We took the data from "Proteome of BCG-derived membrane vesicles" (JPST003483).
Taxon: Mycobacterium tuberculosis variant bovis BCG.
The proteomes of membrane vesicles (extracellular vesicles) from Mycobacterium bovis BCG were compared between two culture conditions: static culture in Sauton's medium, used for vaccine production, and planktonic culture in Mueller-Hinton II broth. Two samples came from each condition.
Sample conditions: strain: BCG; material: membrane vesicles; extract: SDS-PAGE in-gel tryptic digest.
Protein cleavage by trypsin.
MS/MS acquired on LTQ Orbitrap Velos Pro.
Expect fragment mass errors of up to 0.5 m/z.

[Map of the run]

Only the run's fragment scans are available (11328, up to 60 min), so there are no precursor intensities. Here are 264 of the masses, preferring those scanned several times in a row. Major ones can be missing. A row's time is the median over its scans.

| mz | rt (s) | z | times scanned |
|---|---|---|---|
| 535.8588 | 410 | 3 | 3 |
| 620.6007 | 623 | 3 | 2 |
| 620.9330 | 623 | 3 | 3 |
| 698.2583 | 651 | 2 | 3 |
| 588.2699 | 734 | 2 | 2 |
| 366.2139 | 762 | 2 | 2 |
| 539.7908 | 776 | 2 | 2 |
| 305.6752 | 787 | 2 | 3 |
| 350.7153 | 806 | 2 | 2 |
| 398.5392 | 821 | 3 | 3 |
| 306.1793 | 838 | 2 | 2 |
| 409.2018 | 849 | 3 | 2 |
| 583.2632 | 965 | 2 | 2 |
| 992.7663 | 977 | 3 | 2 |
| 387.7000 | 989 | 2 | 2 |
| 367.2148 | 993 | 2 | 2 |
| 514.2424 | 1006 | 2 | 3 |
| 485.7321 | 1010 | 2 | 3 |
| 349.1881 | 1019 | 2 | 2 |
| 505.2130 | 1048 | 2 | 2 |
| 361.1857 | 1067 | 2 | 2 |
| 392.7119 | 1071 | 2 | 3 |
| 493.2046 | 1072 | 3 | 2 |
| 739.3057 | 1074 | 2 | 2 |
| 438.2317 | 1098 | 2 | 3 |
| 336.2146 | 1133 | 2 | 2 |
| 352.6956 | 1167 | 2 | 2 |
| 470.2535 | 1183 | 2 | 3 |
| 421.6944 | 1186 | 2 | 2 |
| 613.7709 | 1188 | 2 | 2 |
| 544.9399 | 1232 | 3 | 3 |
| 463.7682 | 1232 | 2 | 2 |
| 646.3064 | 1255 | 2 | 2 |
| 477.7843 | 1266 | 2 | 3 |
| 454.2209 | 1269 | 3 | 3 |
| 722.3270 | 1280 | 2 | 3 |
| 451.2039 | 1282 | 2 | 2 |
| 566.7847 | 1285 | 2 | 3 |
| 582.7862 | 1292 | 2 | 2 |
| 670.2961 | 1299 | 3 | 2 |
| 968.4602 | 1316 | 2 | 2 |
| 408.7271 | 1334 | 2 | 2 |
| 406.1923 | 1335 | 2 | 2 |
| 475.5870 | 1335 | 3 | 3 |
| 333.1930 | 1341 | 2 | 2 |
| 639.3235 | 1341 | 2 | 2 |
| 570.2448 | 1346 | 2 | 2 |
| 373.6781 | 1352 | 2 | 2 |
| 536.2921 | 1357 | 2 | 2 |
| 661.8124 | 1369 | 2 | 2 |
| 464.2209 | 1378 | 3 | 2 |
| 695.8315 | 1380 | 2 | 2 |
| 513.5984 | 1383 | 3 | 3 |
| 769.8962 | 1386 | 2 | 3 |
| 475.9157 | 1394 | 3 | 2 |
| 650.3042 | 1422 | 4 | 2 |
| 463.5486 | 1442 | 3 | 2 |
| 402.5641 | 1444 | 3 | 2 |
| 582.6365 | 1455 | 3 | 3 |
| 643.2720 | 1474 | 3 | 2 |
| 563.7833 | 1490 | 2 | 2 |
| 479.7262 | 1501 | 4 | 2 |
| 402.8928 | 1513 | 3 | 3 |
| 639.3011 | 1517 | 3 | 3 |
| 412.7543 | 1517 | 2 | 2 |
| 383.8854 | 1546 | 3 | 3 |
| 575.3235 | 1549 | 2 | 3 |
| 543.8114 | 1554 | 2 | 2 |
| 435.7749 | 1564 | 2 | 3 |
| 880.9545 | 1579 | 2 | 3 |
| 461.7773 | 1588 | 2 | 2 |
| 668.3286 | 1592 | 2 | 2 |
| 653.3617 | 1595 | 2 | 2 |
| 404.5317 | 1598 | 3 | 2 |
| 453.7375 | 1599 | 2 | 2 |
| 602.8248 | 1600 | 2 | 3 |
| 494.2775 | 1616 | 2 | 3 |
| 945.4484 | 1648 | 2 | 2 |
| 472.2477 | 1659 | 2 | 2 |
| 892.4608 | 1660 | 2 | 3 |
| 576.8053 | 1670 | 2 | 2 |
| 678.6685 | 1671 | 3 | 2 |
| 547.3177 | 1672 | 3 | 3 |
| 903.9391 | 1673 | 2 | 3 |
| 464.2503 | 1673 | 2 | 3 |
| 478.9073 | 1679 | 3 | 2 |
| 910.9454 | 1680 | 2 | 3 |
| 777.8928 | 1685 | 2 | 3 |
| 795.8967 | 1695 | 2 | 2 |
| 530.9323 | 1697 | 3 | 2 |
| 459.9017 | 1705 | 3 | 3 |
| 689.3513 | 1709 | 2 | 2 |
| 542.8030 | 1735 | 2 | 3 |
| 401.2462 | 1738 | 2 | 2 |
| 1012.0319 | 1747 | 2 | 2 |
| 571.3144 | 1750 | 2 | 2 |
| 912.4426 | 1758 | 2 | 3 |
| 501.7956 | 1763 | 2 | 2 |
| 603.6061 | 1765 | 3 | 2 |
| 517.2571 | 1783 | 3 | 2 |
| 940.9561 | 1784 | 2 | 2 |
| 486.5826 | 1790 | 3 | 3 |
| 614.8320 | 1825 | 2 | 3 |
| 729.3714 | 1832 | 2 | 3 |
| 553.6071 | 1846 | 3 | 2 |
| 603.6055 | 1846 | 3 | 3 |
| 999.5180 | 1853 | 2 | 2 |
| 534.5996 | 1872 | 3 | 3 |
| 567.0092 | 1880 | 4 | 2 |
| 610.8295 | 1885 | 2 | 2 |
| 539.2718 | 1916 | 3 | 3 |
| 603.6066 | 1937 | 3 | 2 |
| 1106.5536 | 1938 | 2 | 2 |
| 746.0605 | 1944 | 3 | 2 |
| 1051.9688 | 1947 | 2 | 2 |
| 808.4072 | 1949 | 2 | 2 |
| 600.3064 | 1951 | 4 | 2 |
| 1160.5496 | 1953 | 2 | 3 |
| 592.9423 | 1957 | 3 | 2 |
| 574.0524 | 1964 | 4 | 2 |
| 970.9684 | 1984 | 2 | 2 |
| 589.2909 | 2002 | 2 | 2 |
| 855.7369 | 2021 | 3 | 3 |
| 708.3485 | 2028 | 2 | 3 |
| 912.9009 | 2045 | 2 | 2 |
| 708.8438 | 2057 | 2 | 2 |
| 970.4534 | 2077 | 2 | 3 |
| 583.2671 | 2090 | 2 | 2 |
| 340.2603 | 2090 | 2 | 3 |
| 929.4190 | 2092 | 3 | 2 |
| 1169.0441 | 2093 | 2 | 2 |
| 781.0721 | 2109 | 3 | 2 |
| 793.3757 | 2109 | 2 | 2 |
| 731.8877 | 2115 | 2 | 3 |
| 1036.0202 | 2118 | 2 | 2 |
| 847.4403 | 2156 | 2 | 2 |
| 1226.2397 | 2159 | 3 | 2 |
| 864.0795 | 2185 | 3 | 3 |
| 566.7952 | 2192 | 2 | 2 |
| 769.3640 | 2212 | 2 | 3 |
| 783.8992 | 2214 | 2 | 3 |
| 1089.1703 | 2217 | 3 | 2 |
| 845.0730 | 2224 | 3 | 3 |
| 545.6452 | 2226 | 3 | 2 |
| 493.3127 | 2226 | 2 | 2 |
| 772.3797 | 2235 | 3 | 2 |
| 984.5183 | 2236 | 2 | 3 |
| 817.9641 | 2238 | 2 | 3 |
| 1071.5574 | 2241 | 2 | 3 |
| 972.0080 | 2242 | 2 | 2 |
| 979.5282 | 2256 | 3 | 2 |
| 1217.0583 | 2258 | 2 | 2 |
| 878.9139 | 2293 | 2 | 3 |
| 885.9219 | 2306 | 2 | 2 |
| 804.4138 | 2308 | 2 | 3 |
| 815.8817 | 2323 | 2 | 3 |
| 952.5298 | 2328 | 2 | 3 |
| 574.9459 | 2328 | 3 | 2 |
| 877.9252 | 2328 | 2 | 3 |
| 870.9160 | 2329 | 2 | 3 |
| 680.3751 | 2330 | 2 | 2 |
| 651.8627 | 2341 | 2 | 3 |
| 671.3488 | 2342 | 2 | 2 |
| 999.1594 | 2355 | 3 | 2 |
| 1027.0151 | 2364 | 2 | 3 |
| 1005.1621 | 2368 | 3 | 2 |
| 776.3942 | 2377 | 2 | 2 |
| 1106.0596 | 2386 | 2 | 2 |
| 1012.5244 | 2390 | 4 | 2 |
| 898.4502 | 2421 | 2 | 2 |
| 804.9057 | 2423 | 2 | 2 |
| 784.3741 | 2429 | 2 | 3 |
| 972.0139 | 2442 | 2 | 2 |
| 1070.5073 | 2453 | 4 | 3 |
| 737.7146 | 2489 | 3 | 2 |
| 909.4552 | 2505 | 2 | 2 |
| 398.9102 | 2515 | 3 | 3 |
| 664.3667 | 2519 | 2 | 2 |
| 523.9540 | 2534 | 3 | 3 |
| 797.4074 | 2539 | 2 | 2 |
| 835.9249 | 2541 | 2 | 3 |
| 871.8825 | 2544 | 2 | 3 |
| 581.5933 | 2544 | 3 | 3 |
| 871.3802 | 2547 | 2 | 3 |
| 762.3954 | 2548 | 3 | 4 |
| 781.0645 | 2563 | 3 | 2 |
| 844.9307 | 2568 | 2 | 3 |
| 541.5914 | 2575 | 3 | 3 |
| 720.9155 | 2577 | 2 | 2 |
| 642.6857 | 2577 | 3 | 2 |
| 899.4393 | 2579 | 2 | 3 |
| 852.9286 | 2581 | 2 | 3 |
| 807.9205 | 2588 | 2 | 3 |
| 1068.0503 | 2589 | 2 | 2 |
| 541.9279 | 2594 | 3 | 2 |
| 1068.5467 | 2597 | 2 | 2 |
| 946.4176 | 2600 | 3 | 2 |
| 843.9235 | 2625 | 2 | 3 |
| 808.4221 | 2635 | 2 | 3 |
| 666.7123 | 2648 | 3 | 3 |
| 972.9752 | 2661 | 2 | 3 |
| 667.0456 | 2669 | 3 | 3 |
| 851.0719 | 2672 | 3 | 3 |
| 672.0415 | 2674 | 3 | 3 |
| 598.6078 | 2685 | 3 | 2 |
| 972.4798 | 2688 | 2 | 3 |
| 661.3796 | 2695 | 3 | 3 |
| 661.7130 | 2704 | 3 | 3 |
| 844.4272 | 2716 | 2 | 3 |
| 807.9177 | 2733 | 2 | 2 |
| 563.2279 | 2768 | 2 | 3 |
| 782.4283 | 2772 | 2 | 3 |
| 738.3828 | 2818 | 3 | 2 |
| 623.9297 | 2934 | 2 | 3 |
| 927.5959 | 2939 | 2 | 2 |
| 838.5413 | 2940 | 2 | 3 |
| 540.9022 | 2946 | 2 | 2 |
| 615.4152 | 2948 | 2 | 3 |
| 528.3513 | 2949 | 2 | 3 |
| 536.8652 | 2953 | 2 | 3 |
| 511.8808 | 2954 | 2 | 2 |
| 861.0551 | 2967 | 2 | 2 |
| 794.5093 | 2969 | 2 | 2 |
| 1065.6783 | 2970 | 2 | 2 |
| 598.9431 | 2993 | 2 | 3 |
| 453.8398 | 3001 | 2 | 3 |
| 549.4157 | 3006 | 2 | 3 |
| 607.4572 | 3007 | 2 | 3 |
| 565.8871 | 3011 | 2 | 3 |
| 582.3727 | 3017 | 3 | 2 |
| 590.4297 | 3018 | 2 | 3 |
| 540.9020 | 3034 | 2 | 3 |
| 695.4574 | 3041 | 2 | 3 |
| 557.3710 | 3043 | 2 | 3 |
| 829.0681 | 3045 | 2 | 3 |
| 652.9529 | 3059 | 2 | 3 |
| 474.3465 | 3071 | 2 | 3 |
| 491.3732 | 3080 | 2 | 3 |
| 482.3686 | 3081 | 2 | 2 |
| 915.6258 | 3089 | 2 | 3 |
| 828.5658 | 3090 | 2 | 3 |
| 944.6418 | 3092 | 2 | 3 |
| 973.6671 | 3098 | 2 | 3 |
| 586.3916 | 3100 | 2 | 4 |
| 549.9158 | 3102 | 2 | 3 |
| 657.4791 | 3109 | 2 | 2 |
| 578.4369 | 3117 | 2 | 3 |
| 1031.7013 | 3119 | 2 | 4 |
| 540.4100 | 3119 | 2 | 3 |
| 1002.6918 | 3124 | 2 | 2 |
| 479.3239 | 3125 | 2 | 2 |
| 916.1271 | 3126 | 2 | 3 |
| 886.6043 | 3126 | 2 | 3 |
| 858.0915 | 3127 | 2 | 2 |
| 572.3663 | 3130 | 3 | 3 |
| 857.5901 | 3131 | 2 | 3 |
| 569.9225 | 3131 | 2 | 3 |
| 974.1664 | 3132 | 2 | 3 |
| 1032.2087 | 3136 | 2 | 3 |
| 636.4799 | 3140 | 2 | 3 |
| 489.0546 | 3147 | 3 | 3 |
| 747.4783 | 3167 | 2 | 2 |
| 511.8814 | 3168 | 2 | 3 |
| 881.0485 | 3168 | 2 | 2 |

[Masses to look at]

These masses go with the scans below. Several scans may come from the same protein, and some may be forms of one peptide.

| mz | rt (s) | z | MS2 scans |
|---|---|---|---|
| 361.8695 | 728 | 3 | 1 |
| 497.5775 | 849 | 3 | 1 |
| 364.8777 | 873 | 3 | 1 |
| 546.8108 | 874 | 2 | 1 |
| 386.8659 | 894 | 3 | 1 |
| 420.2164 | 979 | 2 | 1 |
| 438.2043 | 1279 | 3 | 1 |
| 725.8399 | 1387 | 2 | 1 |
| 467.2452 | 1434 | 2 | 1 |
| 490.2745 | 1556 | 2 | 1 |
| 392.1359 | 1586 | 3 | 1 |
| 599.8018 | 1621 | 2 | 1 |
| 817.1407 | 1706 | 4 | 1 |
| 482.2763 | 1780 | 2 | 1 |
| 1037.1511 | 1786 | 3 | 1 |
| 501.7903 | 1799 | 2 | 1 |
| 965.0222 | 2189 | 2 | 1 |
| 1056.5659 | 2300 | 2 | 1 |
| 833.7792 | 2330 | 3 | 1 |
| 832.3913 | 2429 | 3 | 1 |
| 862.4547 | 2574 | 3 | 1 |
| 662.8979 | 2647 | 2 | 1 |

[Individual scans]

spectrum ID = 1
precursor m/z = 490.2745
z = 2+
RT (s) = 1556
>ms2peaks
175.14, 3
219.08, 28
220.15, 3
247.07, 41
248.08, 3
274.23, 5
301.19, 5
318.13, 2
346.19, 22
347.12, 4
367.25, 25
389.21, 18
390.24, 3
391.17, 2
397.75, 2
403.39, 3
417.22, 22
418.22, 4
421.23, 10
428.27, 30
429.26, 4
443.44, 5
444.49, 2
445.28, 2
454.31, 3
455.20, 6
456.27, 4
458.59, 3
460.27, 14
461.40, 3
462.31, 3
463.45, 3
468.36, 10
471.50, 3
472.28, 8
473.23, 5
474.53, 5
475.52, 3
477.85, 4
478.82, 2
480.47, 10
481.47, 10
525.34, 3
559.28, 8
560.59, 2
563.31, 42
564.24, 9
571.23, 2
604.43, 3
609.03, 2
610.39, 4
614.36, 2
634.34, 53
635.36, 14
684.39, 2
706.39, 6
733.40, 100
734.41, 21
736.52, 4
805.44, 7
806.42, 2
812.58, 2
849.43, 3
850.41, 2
Potential peptides:
- FVVAAAM[Oxidation]VR [confident, 99%]
Protein: Phenylacetic acid degradation operon negative regulatory protein (ERS007681_04005, A0A654TF39)
Identified fragments:
- y1, 175.14
- a2, 219.08
- b2, 247.07
- y2, 274.23
- b3, 346.19
- y7^2, 367.25
- a4, 389.21
- b4, 417.22
- b4 isotope, 418.22
- y3, 421.23
- a5, 460.27
- precursor-18^2, 481.47
- b6, 559.28
- y5, 563.31
- y5 isotope, 564.24
- y6, 634.34
- y6 isotope, 635.36
- b7, 706.39
- y7, 733.40
- y7 isotope, 734.41
- b8, 805.44
- b8 isotope, 806.42

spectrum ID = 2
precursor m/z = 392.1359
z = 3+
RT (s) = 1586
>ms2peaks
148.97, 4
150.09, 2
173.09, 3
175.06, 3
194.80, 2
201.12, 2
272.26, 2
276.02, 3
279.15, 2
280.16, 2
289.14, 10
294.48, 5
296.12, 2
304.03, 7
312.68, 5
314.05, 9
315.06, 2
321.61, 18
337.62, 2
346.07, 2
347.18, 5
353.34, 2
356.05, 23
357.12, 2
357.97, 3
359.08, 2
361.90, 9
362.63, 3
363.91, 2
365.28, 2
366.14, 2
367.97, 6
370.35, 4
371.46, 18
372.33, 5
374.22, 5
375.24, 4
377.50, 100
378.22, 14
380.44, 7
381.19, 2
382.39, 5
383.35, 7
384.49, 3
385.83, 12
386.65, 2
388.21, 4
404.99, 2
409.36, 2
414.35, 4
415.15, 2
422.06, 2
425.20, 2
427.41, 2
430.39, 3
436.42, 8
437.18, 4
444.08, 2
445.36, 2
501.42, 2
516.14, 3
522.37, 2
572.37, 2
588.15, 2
Potential peptides: unassigned

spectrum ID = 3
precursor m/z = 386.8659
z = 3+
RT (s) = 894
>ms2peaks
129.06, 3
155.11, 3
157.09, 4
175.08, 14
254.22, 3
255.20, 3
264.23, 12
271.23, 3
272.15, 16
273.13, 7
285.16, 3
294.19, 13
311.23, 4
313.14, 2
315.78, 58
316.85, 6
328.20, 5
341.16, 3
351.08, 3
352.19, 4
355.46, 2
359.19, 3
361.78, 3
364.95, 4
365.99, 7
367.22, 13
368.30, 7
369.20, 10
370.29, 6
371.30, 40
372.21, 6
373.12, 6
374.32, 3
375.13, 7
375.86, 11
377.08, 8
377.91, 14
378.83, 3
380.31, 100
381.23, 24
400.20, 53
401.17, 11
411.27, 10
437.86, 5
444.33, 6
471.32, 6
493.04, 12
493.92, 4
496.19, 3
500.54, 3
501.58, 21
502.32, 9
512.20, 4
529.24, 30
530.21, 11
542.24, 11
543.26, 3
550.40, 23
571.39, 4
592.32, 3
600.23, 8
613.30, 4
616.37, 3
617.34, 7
Potential peptides:
- RQDEAMRPR [confident, 99%]
Protein: Phenylacetic acid degradation operon negative regulatory protein (ERS007681_04005, A0A654TF39)
Identified fragments:
- a1, 129.06
- y1-18, 157.09
- y1, 175.08
- y2, 272.15
- b2, 285.16
- y5^2, 315.78
- y6-18^2, 371.30
- y6^2, 380.31
- b3, 400.20
- b3 isotope, 401.17
- y3-17, 411.27
- b8^2 or y8-18^2, 493.04
- y8^2, 501.58
- b4, 529.24
- b4 isotope, 530.21
- y4-17, 542.24
- y4-17 isotope, 543.26
- b5, 600.23

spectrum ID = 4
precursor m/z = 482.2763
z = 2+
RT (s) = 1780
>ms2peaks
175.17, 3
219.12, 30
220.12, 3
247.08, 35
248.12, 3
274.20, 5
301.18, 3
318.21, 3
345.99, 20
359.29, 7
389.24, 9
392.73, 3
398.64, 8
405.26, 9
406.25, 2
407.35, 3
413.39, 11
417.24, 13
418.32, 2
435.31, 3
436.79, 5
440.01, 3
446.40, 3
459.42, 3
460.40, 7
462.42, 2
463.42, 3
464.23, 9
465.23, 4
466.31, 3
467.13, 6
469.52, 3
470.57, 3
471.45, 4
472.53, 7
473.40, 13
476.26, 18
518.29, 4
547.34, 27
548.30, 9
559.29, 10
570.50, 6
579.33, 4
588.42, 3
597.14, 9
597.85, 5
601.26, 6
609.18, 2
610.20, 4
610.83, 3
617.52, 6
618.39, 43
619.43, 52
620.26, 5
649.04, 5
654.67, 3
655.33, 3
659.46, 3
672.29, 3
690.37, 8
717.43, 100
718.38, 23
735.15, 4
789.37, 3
Relative to scan 1, this peptide measures about 16.00 Da lighter. The peaks in common include that scan's b2, b4, b6, y1 and y2. Shifted by that mass: scan 1's b7 to 690.37, b8 to 789.37, y3 to 405.26, y5 to 547.34, y6 to 618.39.
Potential peptides:
- FVVAAAMVR [confident, 99%]
Protein: Phenylacetic acid degradation operon negative regulatory protein (ERS007681_04005, A0A654TF39)
Identified fragments:
- y1, 175.17
- a2, 219.12
- b2, 247.08
- y2, 274.20
- a3, 318.21
- a4, 389.24
- y3, 405.26
- y3 isotope, 406.25
- b4, 417.24
- b4 isotope, 418.32
- precursor-18^2, 473.40
- y4, 476.26
- y5, 547.34
- y5 isotope, 548.30
- b6, 559.29
- y6, 618.39
- b7-18, 672.29
- b7, 690.37
- y7, 717.43
- y7 isotope, 718.38
- b8, 789.37

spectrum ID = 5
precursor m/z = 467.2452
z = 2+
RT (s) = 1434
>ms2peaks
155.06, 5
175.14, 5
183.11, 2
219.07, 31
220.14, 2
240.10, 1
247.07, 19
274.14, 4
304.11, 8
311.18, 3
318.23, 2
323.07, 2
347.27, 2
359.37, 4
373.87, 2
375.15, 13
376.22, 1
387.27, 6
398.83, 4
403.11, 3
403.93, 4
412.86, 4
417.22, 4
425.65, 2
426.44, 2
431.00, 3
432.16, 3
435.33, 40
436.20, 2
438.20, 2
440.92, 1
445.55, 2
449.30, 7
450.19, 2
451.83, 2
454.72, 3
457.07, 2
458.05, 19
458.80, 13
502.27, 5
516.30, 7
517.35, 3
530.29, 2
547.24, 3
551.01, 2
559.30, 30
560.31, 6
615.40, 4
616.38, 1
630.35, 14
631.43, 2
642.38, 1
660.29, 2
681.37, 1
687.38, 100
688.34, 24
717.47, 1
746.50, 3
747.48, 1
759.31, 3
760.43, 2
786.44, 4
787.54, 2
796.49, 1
Potential peptides:
- M[Oxidation]VGAGDLVR [confident, 99%]
Protein: Phenylacetic acid degradation operon negative regulatory protein (ERS007681_04005, A0A654TF39)
Identified fragments:
- y1, 175.14
- a2, 219.07
- b2, 247.07
- y2, 274.14
- b3, 304.11
- b4, 375.15
- b4 isotope, 376.22
- y3, 387.27
- b5, 432.16
- precursor-18^2, 458.05
- y4, 502.27
- b6, 547.24
- y5, 559.30
- y5 isotope, 560.31
- y6, 630.35
- y6 isotope, 631.43
- y7, 687.38
- y7 isotope, 688.34
- b8, 759.31
- b8 isotope, 760.43
- y8, 786.44
- y8 isotope, 787.54

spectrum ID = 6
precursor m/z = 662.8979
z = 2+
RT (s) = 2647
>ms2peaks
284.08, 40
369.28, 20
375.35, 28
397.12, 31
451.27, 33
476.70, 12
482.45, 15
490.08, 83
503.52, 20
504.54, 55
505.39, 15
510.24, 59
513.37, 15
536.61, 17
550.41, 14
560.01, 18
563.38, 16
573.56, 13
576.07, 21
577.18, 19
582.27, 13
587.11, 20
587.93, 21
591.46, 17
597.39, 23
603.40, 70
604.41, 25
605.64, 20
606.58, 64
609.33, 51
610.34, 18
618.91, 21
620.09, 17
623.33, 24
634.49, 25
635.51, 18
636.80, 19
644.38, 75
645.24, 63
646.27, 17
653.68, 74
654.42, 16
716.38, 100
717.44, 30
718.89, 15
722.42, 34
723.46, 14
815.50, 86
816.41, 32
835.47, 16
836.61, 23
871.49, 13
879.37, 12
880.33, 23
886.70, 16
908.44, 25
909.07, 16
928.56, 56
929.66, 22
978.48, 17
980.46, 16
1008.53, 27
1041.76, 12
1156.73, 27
Potential peptides:
- PADLLVLLDSLR [confident, 99%]
Protein: UPF0749 protein Rv1825 (Rv1825, P9WFG3)
Identified fragments:
- b3, 284.08
- a4, 369.28
- y3, 375.35
- b4, 397.12
- y4, 490.08
- b5, 510.24
- y5, 603.40
- y5 isotope, 604.41
- b6, 609.33
- b6 isotope, 610.34
- precursor-18^2, 653.68
- y6, 716.38
- y6 isotope, 717.44
- b7, 722.42
- b7 isotope, 723.46
- y7, 815.50
- y7 isotope, 816.41
- b8, 835.47
- y8, 928.56
- y8 isotope, 929.66
- y9, 1041.76
- y10, 1156.73

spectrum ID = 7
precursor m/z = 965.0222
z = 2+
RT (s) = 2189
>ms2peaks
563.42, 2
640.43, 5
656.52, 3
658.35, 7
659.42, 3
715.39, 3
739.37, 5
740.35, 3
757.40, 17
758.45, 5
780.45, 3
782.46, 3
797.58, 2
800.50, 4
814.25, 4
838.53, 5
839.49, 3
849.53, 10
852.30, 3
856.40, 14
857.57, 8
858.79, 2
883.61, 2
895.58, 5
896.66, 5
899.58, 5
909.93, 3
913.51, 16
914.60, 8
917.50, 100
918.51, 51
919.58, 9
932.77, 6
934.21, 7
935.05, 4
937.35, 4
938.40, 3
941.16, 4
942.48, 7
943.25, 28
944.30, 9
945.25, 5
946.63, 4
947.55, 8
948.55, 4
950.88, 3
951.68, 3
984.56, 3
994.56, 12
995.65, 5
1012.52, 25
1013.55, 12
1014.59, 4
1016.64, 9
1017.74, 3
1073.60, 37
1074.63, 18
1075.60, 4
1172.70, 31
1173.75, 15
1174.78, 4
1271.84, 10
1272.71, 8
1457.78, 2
Potential peptides:
- VGVDTWVVGVPGSLTVDTK [probable, 90%]
Protein: UPF0749 protein Rv1825 (Rv1825, P9WFG3)
Identified fragments:
- y5, 563.42
- b6-18, 640.43
- b7-18, 739.37
- b7-18 isotope, 740.35
- b7, 757.40
- b7 isotope, 758.45
- b8-18, 838.53
- b8, 856.40
- b8 isotope, 857.57
- b9-18, 895.58
- y9-18, 899.58
- b9, 913.51
- b9 isotope, 914.60
- y9, 917.50
- y9 isotope, 918.51
- a10, 984.56
- b10-18, 994.56
- b10-18 isotope, 995.65
- b10, 1012.52
- b10 isotope, 1013.55
- y10, 1016.64
- y10 isotope, 1017.74
- y11, 1073.60
- y11 isotope, 1074.63
- y12, 1172.70
- y12 isotope, 1173.75
- y13, 1271.84
- y13 isotope, 1272.71
- y14, 1457.78

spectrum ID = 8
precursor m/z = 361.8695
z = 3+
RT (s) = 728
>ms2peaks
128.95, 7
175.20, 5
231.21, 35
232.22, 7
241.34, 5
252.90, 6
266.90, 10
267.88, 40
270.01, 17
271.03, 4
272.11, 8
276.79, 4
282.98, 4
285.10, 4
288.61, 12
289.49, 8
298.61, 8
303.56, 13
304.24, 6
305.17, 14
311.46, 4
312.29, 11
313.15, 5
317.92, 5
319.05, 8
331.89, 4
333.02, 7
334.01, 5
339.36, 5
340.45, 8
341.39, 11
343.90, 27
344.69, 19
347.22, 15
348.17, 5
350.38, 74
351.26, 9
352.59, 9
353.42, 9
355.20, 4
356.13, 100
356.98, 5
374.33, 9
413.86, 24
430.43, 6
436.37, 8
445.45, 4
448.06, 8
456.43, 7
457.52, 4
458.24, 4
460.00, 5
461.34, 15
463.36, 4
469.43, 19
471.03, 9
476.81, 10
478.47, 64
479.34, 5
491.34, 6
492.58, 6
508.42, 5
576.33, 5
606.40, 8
Potential peptides:
- KEIHDSAKR [confident, 99%]
Protein: Biotin-dependent acyl-coenzyme A carboxylase alpha3 subunit (accA3, P96890)
Identified fragments:
- y1, 175.20
- y4^2, 231.21
- y5^2, 288.61
- b5^2, 312.29
- y3, 374.33
- y7^2, 413.86
- y4, 461.34
- y8^2, 478.47
- b4, 508.42
- y5, 576.33

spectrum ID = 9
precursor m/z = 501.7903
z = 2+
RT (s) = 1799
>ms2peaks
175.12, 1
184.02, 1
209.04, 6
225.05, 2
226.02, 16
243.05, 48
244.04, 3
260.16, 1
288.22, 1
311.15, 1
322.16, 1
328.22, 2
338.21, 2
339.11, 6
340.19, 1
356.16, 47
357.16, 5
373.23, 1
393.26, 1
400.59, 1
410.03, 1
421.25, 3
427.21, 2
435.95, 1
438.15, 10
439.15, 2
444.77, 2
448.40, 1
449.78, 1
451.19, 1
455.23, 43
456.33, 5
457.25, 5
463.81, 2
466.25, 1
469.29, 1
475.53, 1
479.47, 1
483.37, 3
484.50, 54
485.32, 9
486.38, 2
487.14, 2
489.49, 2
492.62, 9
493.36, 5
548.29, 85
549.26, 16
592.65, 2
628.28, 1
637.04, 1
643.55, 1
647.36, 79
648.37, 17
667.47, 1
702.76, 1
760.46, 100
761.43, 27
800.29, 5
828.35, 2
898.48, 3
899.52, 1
Potential peptides:
- NQIVPYLR [confident, 99%]
Protein: Putative peptidoglycan hydrolase Rv2525c (Rv2525c, I6XEI5)
Identified fragments:
- b2-18, 225.05
- b2-17, 226.02
- b2, 243.05
- b3-17, 339.11
- b3, 356.16
- b3 isotope, 357.16
- b4-17, 438.15
- b4-17 isotope, 439.15
- b4, 455.23
- b4 isotope, 456.33
- precursor-18^2, 492.62
- y4, 548.29
- y4 isotope, 549.26
- y5, 647.36
- y5 isotope, 648.37
- y6, 760.46
- y6 isotope, 761.43

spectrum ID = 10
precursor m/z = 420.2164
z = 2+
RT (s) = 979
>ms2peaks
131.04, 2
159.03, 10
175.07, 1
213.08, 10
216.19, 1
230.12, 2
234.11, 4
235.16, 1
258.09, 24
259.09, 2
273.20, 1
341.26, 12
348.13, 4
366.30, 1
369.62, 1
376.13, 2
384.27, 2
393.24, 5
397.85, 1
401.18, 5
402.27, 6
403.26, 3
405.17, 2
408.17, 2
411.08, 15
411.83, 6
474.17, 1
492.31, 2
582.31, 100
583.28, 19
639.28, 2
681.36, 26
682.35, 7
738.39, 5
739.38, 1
Potential peptides:
- TGVYANSK [confident, 99%]
Protein: Putative peptidoglycan hydrolase Rv2525c (Rv2525c, I6XEI5)
Identified fragments:
- a2, 131.04
- b2, 159.03
- y2, 234.11
- b3, 258.09
- y6^2, 341.26
- y3, 348.13
- a4, 393.24
- y4-18, 401.18
- y4-17, 402.27
- precursor-18^2, 411.08
- b5, 492.31
- y5, 582.31
- y5 isotope, 583.28
- y6, 681.36
- y6 isotope, 682.35
- y7, 738.39
- y7 isotope, 739.38

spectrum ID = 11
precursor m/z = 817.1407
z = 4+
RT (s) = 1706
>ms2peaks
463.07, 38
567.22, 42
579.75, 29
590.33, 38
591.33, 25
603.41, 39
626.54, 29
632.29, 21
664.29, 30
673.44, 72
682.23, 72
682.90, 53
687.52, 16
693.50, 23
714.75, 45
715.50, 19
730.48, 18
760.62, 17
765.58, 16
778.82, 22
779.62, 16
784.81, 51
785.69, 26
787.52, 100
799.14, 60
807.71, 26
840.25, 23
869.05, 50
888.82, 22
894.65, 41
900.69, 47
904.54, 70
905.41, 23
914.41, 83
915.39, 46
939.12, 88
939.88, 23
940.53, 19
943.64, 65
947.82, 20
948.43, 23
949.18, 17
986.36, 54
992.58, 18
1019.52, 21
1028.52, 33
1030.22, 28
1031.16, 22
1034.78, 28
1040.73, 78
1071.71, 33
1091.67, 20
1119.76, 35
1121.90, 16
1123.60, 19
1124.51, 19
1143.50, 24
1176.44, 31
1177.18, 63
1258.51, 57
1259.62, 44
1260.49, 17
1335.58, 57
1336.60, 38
Potential peptides:
- RGSELHAAAGGPTSAPIYASIDDNPSYEQYK [confident, 99%]
Protein: Putative peptidoglycan hydrolase Rv2525c (Rv2525c, I6XEI5)
Identified fragments:
- y4, 567.22
- b18^3, 579.75
- b13^2 or b19^3, 603.41
- b15^2, 682.23
- y5, 730.48
- y13^2, 765.58
- b24^3, 784.81
- b17^2, 787.52
- b18^2, 869.05
- b27^3, 900.69
- b19^2, 904.54
- y7, 914.41
- y7 isotope, 915.39
- b20^2, 948.43
- b29^3, 986.36
- y8, 1028.52
- b30^3, 1040.73
- b23^2, 1119.76
- y9, 1143.50
- b24^2, 1176.44
- y10, 1258.51
- y10 isotope, 1259.62

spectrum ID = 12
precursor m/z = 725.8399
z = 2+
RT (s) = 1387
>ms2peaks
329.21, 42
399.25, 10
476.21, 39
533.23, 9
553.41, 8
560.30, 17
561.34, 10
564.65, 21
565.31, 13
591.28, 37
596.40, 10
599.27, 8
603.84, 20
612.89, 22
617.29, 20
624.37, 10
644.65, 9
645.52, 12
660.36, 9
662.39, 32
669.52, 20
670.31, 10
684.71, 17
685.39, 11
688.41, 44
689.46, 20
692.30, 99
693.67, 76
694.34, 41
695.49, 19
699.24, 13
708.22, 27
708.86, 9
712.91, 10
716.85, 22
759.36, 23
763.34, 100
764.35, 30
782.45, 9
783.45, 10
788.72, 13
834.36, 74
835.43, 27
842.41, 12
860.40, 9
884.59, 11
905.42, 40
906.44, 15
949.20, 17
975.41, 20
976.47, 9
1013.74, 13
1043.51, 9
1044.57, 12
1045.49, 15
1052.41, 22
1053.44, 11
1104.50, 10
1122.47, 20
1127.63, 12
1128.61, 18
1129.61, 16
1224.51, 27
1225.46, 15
Potential peptides:
- LLGDM[Oxidation]AAATDM[Oxidation]PGR [confident, 99%]
Protein: Phenylacetic acid degradation operon negative regulatory protein (ERS007681_04005, A0A654TF39)
Identified fragments:
- y3, 329.21
- b4, 399.25
- y4, 476.21
- y5, 591.28
- b6-18, 599.27
- y12^2, 612.89
- b6, 617.29
- a7 or y13-18^2, 660.36
- y13^2, 669.52
- b7, 688.41
- b7 isotope, 689.46
- y6, 692.30
- precursor-18^2, 716.85
- b8, 759.36
- y7, 763.34
- y7 isotope, 764.35
- y8, 834.36
- y8 isotope, 835.43
- b9-18, 842.41
- b9, 860.40
- y9, 905.42
- y9 isotope, 906.44
- b10, 975.41
- b10 isotope, 976.47
- y10, 1052.41
- y10 isotope, 1053.44
- b11-18, 1104.50
- b11, 1122.47
- y12, 1224.51
- y12 isotope, 1225.46

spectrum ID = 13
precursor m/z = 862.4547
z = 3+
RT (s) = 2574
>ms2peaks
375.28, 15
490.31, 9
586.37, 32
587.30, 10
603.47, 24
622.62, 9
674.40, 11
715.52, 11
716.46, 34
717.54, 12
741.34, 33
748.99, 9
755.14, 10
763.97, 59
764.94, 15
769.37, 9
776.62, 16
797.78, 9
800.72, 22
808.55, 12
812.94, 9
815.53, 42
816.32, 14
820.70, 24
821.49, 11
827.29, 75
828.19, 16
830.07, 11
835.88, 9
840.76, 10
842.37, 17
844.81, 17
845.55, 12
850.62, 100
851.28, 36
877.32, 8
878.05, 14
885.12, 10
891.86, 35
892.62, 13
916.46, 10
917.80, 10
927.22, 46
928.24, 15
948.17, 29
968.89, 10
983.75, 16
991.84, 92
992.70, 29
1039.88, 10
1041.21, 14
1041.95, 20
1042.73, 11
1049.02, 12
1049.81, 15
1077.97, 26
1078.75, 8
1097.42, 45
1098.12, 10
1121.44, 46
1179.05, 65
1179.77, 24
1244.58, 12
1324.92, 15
Compared with scan 6, the neutral mass is about 1260.56 Da heavier. Recurring here: that scan's y3, y4, y5, y6 and y7.
Potential peptides:
- QTDSGDSLETARPADLLVLLDSLR [confident, 99%]
Protein: UPF0749 protein Rv1825 (Rv1825, P9WFG3)
Identified fragments:
- y3, 375.28
- y4, 490.31
- b6-18 or y5-17, 586.37
- y5, 603.47
- b14^2, 715.52
- y6, 716.46
- y6 isotope, 717.54
- y13^2, 741.34
- b15-18^2, 763.97
- y14^2, 776.62
- y7, 815.53
- y15^2, 827.29
- y16^2, 891.86
- b9-17, 916.46
- y17^2, 948.17
- y18^2, 991.84
- y19^2 or b20^2, 1049.02
- y20^2, 1077.97
- y21^2, 1121.44
- y22^2, 1179.05
- y12, 1324.92

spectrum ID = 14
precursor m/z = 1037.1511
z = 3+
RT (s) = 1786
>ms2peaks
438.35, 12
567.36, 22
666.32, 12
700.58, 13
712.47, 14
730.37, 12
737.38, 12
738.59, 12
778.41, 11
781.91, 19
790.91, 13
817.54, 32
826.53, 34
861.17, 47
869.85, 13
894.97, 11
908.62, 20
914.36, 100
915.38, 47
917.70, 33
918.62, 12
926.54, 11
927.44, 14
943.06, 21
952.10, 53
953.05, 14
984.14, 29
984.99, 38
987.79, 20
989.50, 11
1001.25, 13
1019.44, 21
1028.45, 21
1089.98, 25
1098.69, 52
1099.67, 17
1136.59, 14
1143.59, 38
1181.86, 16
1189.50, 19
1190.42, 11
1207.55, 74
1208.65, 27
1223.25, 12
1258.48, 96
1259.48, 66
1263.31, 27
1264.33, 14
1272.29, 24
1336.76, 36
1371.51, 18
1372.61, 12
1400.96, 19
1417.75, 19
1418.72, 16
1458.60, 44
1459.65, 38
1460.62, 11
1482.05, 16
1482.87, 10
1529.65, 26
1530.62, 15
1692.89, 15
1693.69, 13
Compared with scan 11, this peptide measures about 156.10 Da lighter. Recurring here: scan 11's y5, y7, y8, y9 and y10. Moved by the same mass, divided by the ion's charge: scan 11's b18^2 to 790.91 (b17^2 here), b19^2 to 826.53 (b18^2 here), b24^2 to 1098.69 (b23^2 here).
Potential peptides:
- GSELHAAAGGPTSAPIYASIDDNPSYEQYK [confident, 99%]
Protein: Putative peptidoglycan hydrolase Rv2525c (Rv2525c, I6XEI5)
Identified fragments:
- y3, 438.35
- y4 or a6, 567.36
- b7, 666.32
- b16-18^2, 700.58
- y5, 730.37
- b8, 737.38
- b17-18^2, 781.91
- b17^2, 790.91
- y6 or b18-18^2, 817.54
- b18^2, 826.53
- b19-18^2, 861.17
- b19^2, 869.85
- y26^3, 908.62
- y7, 914.36
- y7 isotope, 915.38
- b20-18^2, 917.70
- b20^2, 926.54
- y16-18^2, 943.06
- y16^2, 952.10
- b21^2, 984.14
- y17^2, 987.79
- y8, 1028.45
- b23-17^2 or b23-18^2, 1089.98
- b23^2, 1098.69
- b13, 1136.59
- y9, 1143.59
- b14-18, 1189.50
- b14-18 isotope, 1190.42
- b14, 1207.55
- b14 isotope, 1208.65
- y10, 1258.48
- y10 isotope, 1259.48
- b26-18^2, 1263.31
- b26^2, 1272.29
- b27^2, 1336.76
- y11, 1371.51
- y11 isotope, 1372.61
- b28^2, 1400.96
- b16, 1417.75
- y12, 1458.60
- y12 isotope, 1459.65
- b29^2, 1482.05
- y13, 1529.65
- y13 isotope, 1530.62

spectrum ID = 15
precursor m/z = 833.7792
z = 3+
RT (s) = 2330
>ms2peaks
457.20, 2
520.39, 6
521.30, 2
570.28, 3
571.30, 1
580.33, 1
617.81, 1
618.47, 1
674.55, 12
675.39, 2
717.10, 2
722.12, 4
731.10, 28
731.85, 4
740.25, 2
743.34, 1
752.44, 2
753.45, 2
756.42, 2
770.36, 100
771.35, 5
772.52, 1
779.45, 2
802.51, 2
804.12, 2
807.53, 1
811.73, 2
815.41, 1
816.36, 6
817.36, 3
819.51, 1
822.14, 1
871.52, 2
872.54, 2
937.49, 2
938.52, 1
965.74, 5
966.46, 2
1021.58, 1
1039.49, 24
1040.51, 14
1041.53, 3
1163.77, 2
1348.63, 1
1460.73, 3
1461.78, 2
Potential peptides:
- HLLTDPM[Oxidation]LPAELLPADWPGAGLR [probable, 90%]
Protein: Phenylacetic acid degradation operon negative regulatory protein (ERS007681_04005, A0A654TF39)
Identified fragments:
- y10^2, 520.39
- y6, 570.28
- y6 isotope, 571.30
- b12^2, 674.55
- b13-18^2, 722.12
- b13^2, 731.10
- b14-18^2, 770.36
- b17^2, 965.74
- y10, 1039.49
- y10 isotope, 1040.51
- b13, 1460.73
- b13 isotope, 1461.78

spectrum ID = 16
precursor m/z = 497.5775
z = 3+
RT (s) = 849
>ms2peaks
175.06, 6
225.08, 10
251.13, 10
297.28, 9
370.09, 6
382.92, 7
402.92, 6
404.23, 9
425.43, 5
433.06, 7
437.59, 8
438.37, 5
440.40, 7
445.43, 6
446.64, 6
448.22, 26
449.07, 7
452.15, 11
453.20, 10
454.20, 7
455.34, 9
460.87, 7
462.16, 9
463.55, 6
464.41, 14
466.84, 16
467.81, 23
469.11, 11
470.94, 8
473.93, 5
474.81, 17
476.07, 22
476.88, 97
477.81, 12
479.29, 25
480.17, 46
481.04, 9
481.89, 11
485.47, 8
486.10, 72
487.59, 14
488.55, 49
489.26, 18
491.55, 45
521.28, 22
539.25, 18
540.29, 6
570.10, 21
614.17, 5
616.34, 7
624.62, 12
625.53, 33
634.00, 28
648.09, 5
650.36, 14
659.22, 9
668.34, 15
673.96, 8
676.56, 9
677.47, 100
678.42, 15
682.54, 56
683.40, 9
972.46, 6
Potential peptides:
- HSQADAGAHDAVRR [probable, 90%]
Protein: UPF0749 protein Rv1825 (Rv1825, P9WFG3)
Identified fragments:
- y1, 175.06
- b2, 225.08
- y4^2, 251.13
- y13^3, 452.15
- y9^2, 476.88
- precursor-18^3, 491.55
- b5-18, 521.28
- b5, 539.25
- b5 isotope, 540.29
- y11^2, 570.10
- y5, 616.34
- y12^2, 634.00
- b13^2, 659.22
- y13^2, 677.47
- b10-18, 972.46

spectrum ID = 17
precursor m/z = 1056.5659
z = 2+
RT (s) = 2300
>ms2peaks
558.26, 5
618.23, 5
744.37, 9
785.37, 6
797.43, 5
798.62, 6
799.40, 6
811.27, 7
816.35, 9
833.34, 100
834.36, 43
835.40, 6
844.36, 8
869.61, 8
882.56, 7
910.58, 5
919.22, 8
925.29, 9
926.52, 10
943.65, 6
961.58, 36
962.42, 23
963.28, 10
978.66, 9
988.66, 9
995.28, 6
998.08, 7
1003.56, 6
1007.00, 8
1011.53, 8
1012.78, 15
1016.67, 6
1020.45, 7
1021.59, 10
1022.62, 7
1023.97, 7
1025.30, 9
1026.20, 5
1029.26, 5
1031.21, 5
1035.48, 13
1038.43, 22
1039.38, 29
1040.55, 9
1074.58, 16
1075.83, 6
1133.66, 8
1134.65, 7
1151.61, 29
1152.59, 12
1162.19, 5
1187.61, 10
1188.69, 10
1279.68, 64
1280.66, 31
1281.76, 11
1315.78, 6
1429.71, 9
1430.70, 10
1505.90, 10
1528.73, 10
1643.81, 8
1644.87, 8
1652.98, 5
Potential peptides:
- VGGVGVDVNQILKPQFGQWA [confident, 99%]
Protein: Putative peptidoglycan hydrolase Rv2525c (Rv2525c, I6XEI5)
Identified fragments:
- b9, 797.43
- y7-17, 816.35
- y7, 833.34
- y7 isotope, 834.36
- b18^2, 919.22
- b10, 925.29
- y8, 961.58
- y8 isotope, 962.42
- y18^2, 978.66
- y19-18^2, 998.08
- y19^2, 1007.00
- b11-18, 1020.45
- b11, 1038.43
- y9, 1074.58
- b12-18, 1133.66
- b12, 1151.61
- b12 isotope, 1152.59
- y10, 1187.61
- b13, 1279.68
- b13 isotope, 1280.66
- y11, 1315.78
- y12, 1429.71
- y12 isotope, 1430.70
- y13, 1528.73
- y14, 1643.81
- y14 isotope, 1644.87

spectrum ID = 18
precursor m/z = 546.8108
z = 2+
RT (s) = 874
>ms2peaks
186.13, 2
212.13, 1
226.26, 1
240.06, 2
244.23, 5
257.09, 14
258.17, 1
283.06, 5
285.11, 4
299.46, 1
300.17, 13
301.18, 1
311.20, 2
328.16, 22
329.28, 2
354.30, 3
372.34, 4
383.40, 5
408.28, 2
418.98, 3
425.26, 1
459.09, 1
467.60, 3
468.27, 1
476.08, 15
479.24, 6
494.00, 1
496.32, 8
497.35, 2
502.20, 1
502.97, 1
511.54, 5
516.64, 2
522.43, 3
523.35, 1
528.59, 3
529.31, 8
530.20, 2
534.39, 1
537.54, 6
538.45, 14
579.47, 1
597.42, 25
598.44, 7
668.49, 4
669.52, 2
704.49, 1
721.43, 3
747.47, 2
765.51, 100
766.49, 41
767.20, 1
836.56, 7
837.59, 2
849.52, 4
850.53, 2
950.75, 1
Potential peptides:
- AANAPAPGAKPK [confident, 99%]
Protein: Membrane protein insertase YidC (yidC, P9WIT5)
Identified fragments:
- y2, 244.23
- b3, 257.09
- a4, 300.17
- b4-17, 311.20
- b4, 328.16
- y3-18, 354.30
- y3, 372.34
- y8^2, 383.40
- b5-17, 408.28
- y9^2, 418.98
- y10^2, 476.08
- b6-17, 479.24
- b6, 496.32
- b6 isotope, 497.35
- y11^2, 511.54
- y6, 597.42
- y6 isotope, 598.44
- y7, 668.49
- y7 isotope, 669.52
- b9, 721.43
- y8-18, 747.47
- y8, 765.51
- y8 isotope, 766.49
- y9, 836.56
- y9 isotope, 837.59
- b10, 849.52
- b10 isotope, 850.53

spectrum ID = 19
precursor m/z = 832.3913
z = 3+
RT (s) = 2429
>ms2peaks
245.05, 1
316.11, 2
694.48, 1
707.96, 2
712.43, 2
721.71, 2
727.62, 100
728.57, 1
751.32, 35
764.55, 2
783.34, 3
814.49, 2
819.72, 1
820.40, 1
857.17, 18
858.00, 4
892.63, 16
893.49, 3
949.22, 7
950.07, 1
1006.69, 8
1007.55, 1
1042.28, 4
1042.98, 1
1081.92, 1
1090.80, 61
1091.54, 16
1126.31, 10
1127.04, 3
Potential peptides:
- DEAPADLAGQLWDLSGWTEAGHR [probable, 90%]
Protein: Phenylacetic acid degradation operon negative regulatory protein (ERS007681_04005, A0A654TF39)
Identified fragments:
- b3, 316.11
- y12^2, 707.96
- b7, 712.43
- y20^3, 727.62
- y21^3, 751.32
- b8, 783.34
- y15^2, 857.17
- y16^2, 892.63
- y17^2, 949.22
- y18^2, 1006.69
- y19^2, 1042.28
- y20^2, 1090.80
- y21^2, 1126.31

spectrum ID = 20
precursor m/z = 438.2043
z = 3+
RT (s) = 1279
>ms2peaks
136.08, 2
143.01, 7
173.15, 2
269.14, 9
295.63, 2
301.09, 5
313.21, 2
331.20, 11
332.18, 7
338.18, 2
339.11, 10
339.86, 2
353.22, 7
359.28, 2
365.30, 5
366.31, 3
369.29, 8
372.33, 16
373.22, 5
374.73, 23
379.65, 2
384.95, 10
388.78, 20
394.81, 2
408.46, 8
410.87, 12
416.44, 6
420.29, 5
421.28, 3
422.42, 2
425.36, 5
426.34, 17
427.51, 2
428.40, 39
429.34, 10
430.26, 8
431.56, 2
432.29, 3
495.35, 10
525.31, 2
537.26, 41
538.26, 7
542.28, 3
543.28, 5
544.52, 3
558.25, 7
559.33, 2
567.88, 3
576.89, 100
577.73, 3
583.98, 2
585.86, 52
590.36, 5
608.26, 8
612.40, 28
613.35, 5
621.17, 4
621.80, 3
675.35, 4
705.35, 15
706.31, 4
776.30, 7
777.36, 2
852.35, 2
Potential peptides:
- AAYHDFATAM[Oxidation]AK [confident, 99%]
Protein: Phenylacetic acid degradation operon negative regulatory protein (ERS007681_04005, A0A654TF39)
Identified fragments:
- immonium Y, 136.08
- b2, 143.01
- y5^2, 269.14
- b6^2, 353.22
- y3, 365.30
- b7^2, 388.78
- y9-18^2, 495.35
- y5, 537.26
- y5 isotope, 538.26
- b5, 558.25
- b5 isotope, 559.33
- y10-18^2, 576.89
- y10^2, 585.86
- y6, 608.26
- y11-18^2, 612.40
- b6, 705.35
- b6 isotope, 706.31
- b7, 776.30
- b7 isotope, 777.36

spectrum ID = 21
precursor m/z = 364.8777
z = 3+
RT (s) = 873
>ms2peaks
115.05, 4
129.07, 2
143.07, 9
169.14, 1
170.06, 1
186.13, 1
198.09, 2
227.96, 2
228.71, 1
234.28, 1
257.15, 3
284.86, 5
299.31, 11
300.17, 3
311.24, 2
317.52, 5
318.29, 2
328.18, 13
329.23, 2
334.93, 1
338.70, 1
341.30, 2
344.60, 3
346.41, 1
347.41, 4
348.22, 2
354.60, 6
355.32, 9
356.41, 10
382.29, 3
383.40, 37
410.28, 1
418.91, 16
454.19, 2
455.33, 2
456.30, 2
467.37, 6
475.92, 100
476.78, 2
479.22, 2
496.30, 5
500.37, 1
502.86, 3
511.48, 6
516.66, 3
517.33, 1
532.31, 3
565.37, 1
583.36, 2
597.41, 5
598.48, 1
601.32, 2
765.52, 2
Same neutral mass as scan 18, at another charge and at about the same time. The peaks in common include that scan's b4, b6, y6, y8, y8^2, y9^2, y10^2 and y11^2.
Potential peptides:
- AANAPAPGAKPK [confident, 99%]
Protein: Membrane protein insertase YidC (yidC, P9WIT5)
Identified fragments:
- a2, 115.05
- b2, 143.07
- b3, 257.15
- y6^2, 299.31
- b4, 328.18
- y3-17, 355.32
- y8^2, 383.40
- y9^2, 418.91
- y10^2, 475.92
- b6, 496.30
- y11^2, 511.48
- y6, 597.41
- y6 isotope, 598.48
- y8, 765.52

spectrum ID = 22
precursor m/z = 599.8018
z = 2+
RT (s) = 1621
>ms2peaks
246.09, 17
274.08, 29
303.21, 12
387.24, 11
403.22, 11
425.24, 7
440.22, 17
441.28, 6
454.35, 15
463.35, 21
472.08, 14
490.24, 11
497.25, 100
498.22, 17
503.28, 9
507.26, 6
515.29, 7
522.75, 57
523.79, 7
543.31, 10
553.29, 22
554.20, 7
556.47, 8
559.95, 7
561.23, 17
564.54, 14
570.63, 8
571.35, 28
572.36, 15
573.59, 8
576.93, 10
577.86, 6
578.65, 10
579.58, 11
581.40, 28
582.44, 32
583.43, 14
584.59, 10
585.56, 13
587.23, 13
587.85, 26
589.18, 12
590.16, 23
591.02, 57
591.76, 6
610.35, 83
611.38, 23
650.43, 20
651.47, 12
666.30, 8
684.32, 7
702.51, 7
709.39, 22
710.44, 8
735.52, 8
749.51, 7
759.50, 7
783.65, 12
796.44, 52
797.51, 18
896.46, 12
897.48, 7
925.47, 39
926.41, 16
Potential peptides:
- SWESVIGHQR [confident, 99%]
Protein: Putative peptidoglycan hydrolase Rv2525c (Rv2525c, I6XEI5)
Identified fragments:
- a2, 246.09
- b2, 274.08
- y2, 303.21
- b3, 403.22
- y3, 440.22
- y3 isotope, 441.28
- y8^2, 463.35
- b4-18, 472.08
- b4, 490.24
- y4, 497.25
- y4 isotope, 498.22
- y9^2, 556.47
- b5, 589.18
- precursor-18^2, 591.02
- y5, 610.35
- y5 isotope, 611.38
- b6-18, 684.32
- b6, 702.51
- y6, 709.39
- y6 isotope, 710.44
- b7, 759.50
- y7, 796.44
- y7 isotope, 797.51
- b8, 896.46
- b8 isotope, 897.48
- y8, 925.47
- y8 isotope, 926.41

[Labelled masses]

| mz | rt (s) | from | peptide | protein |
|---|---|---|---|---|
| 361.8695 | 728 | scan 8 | KEIHDSAKR | accA3 |
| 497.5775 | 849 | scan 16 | HSQADAGAHDAVRR | Rv1825 |
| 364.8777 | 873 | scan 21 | AANAPAPGAKPK | yidC |
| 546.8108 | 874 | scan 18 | AANAPAPGAKPK | yidC |
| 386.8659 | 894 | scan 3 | RQDEAMRPR | Phenylacetic acid degradation operon negative regulatory protein (A0A654TF39) |
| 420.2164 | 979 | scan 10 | TGVYANSK | Rv2525c |
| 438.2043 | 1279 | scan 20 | AAYHDFATAM[Oxidation]AK | Phenylacetic acid degradation operon negative regulatory protein (A0A654TF39) |
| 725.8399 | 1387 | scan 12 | LLGDM[Oxidation]AAATDM[Oxidation]PGR | Phenylacetic acid degradation operon negative regulatory protein (A0A654TF39) |
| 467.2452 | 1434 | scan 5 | M[Oxidation]VGAGDLVR | Phenylacetic acid degradation operon negative regulatory protein (A0A654TF39) |
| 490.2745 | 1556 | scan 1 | FVVAAAM[Oxidation]VR | Phenylacetic acid degradation operon negative regulatory protein (A0A654TF39) |
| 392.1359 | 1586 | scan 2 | not assigned | - |
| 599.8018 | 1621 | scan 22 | SWESVIGHQR | Rv2525c |
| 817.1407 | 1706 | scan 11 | RGSELHAAAGGPTSAPIYASIDDNPSYEQYK | Rv2525c |
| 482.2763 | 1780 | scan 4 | FVVAAAMVR | Phenylacetic acid degradation operon negative regulatory protein (A0A654TF39) |
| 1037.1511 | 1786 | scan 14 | GSELHAAAGGPTSAPIYASIDDNPSYEQYK | Rv2525c |
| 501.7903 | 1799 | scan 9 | NQIVPYLR | Rv2525c |
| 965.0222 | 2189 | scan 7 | VGVDTWVVGVPGSLTVDTK | Rv1825 |
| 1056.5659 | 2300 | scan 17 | VGGVGVDVNQILKPQFGQWA | Rv2525c |
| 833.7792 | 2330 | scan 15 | HLLTDPM[Oxidation]LPAELLPADWPGAGLR | Phenylacetic acid degradation operon negative regulatory protein (A0A654TF39) |
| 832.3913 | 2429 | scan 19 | DEAPADLAGQLWDLSGWTEAGHR | Phenylacetic acid degradation operon negative regulatory protein (A0A654TF39) |
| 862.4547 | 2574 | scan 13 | QTDSGDSLETARPADLLVLLDSLR | Rv1825 |
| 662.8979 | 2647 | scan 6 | PADLLVLLDSLR | Rv1825 |

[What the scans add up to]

- Scans 1, 3, 4, 5, 12, 15, 19 and 20: 7 peptides of Phenylacetic acid degradation operon negative regulatory protein (ERS007681_04005, A0A654TF39). These scans cover residues 48-56, 73-81 and 149-229 of its 240 residues.
- Scans 6, 7, 13 and 16: 4 peptides of UPF0749 protein Rv1825 (Rv1825, P9WFG3). These scans cover residues 21-34, 90-113 and 210-228 of its 292 residues.
- Scans 9, 10, 11, 14, 17 and 22: 6 peptides of Putative peptidoglycan hydrolase Rv2525c (Rv2525c, I6XEI5). These scans cover residues 123-179 and 221-240 of its 240 residues.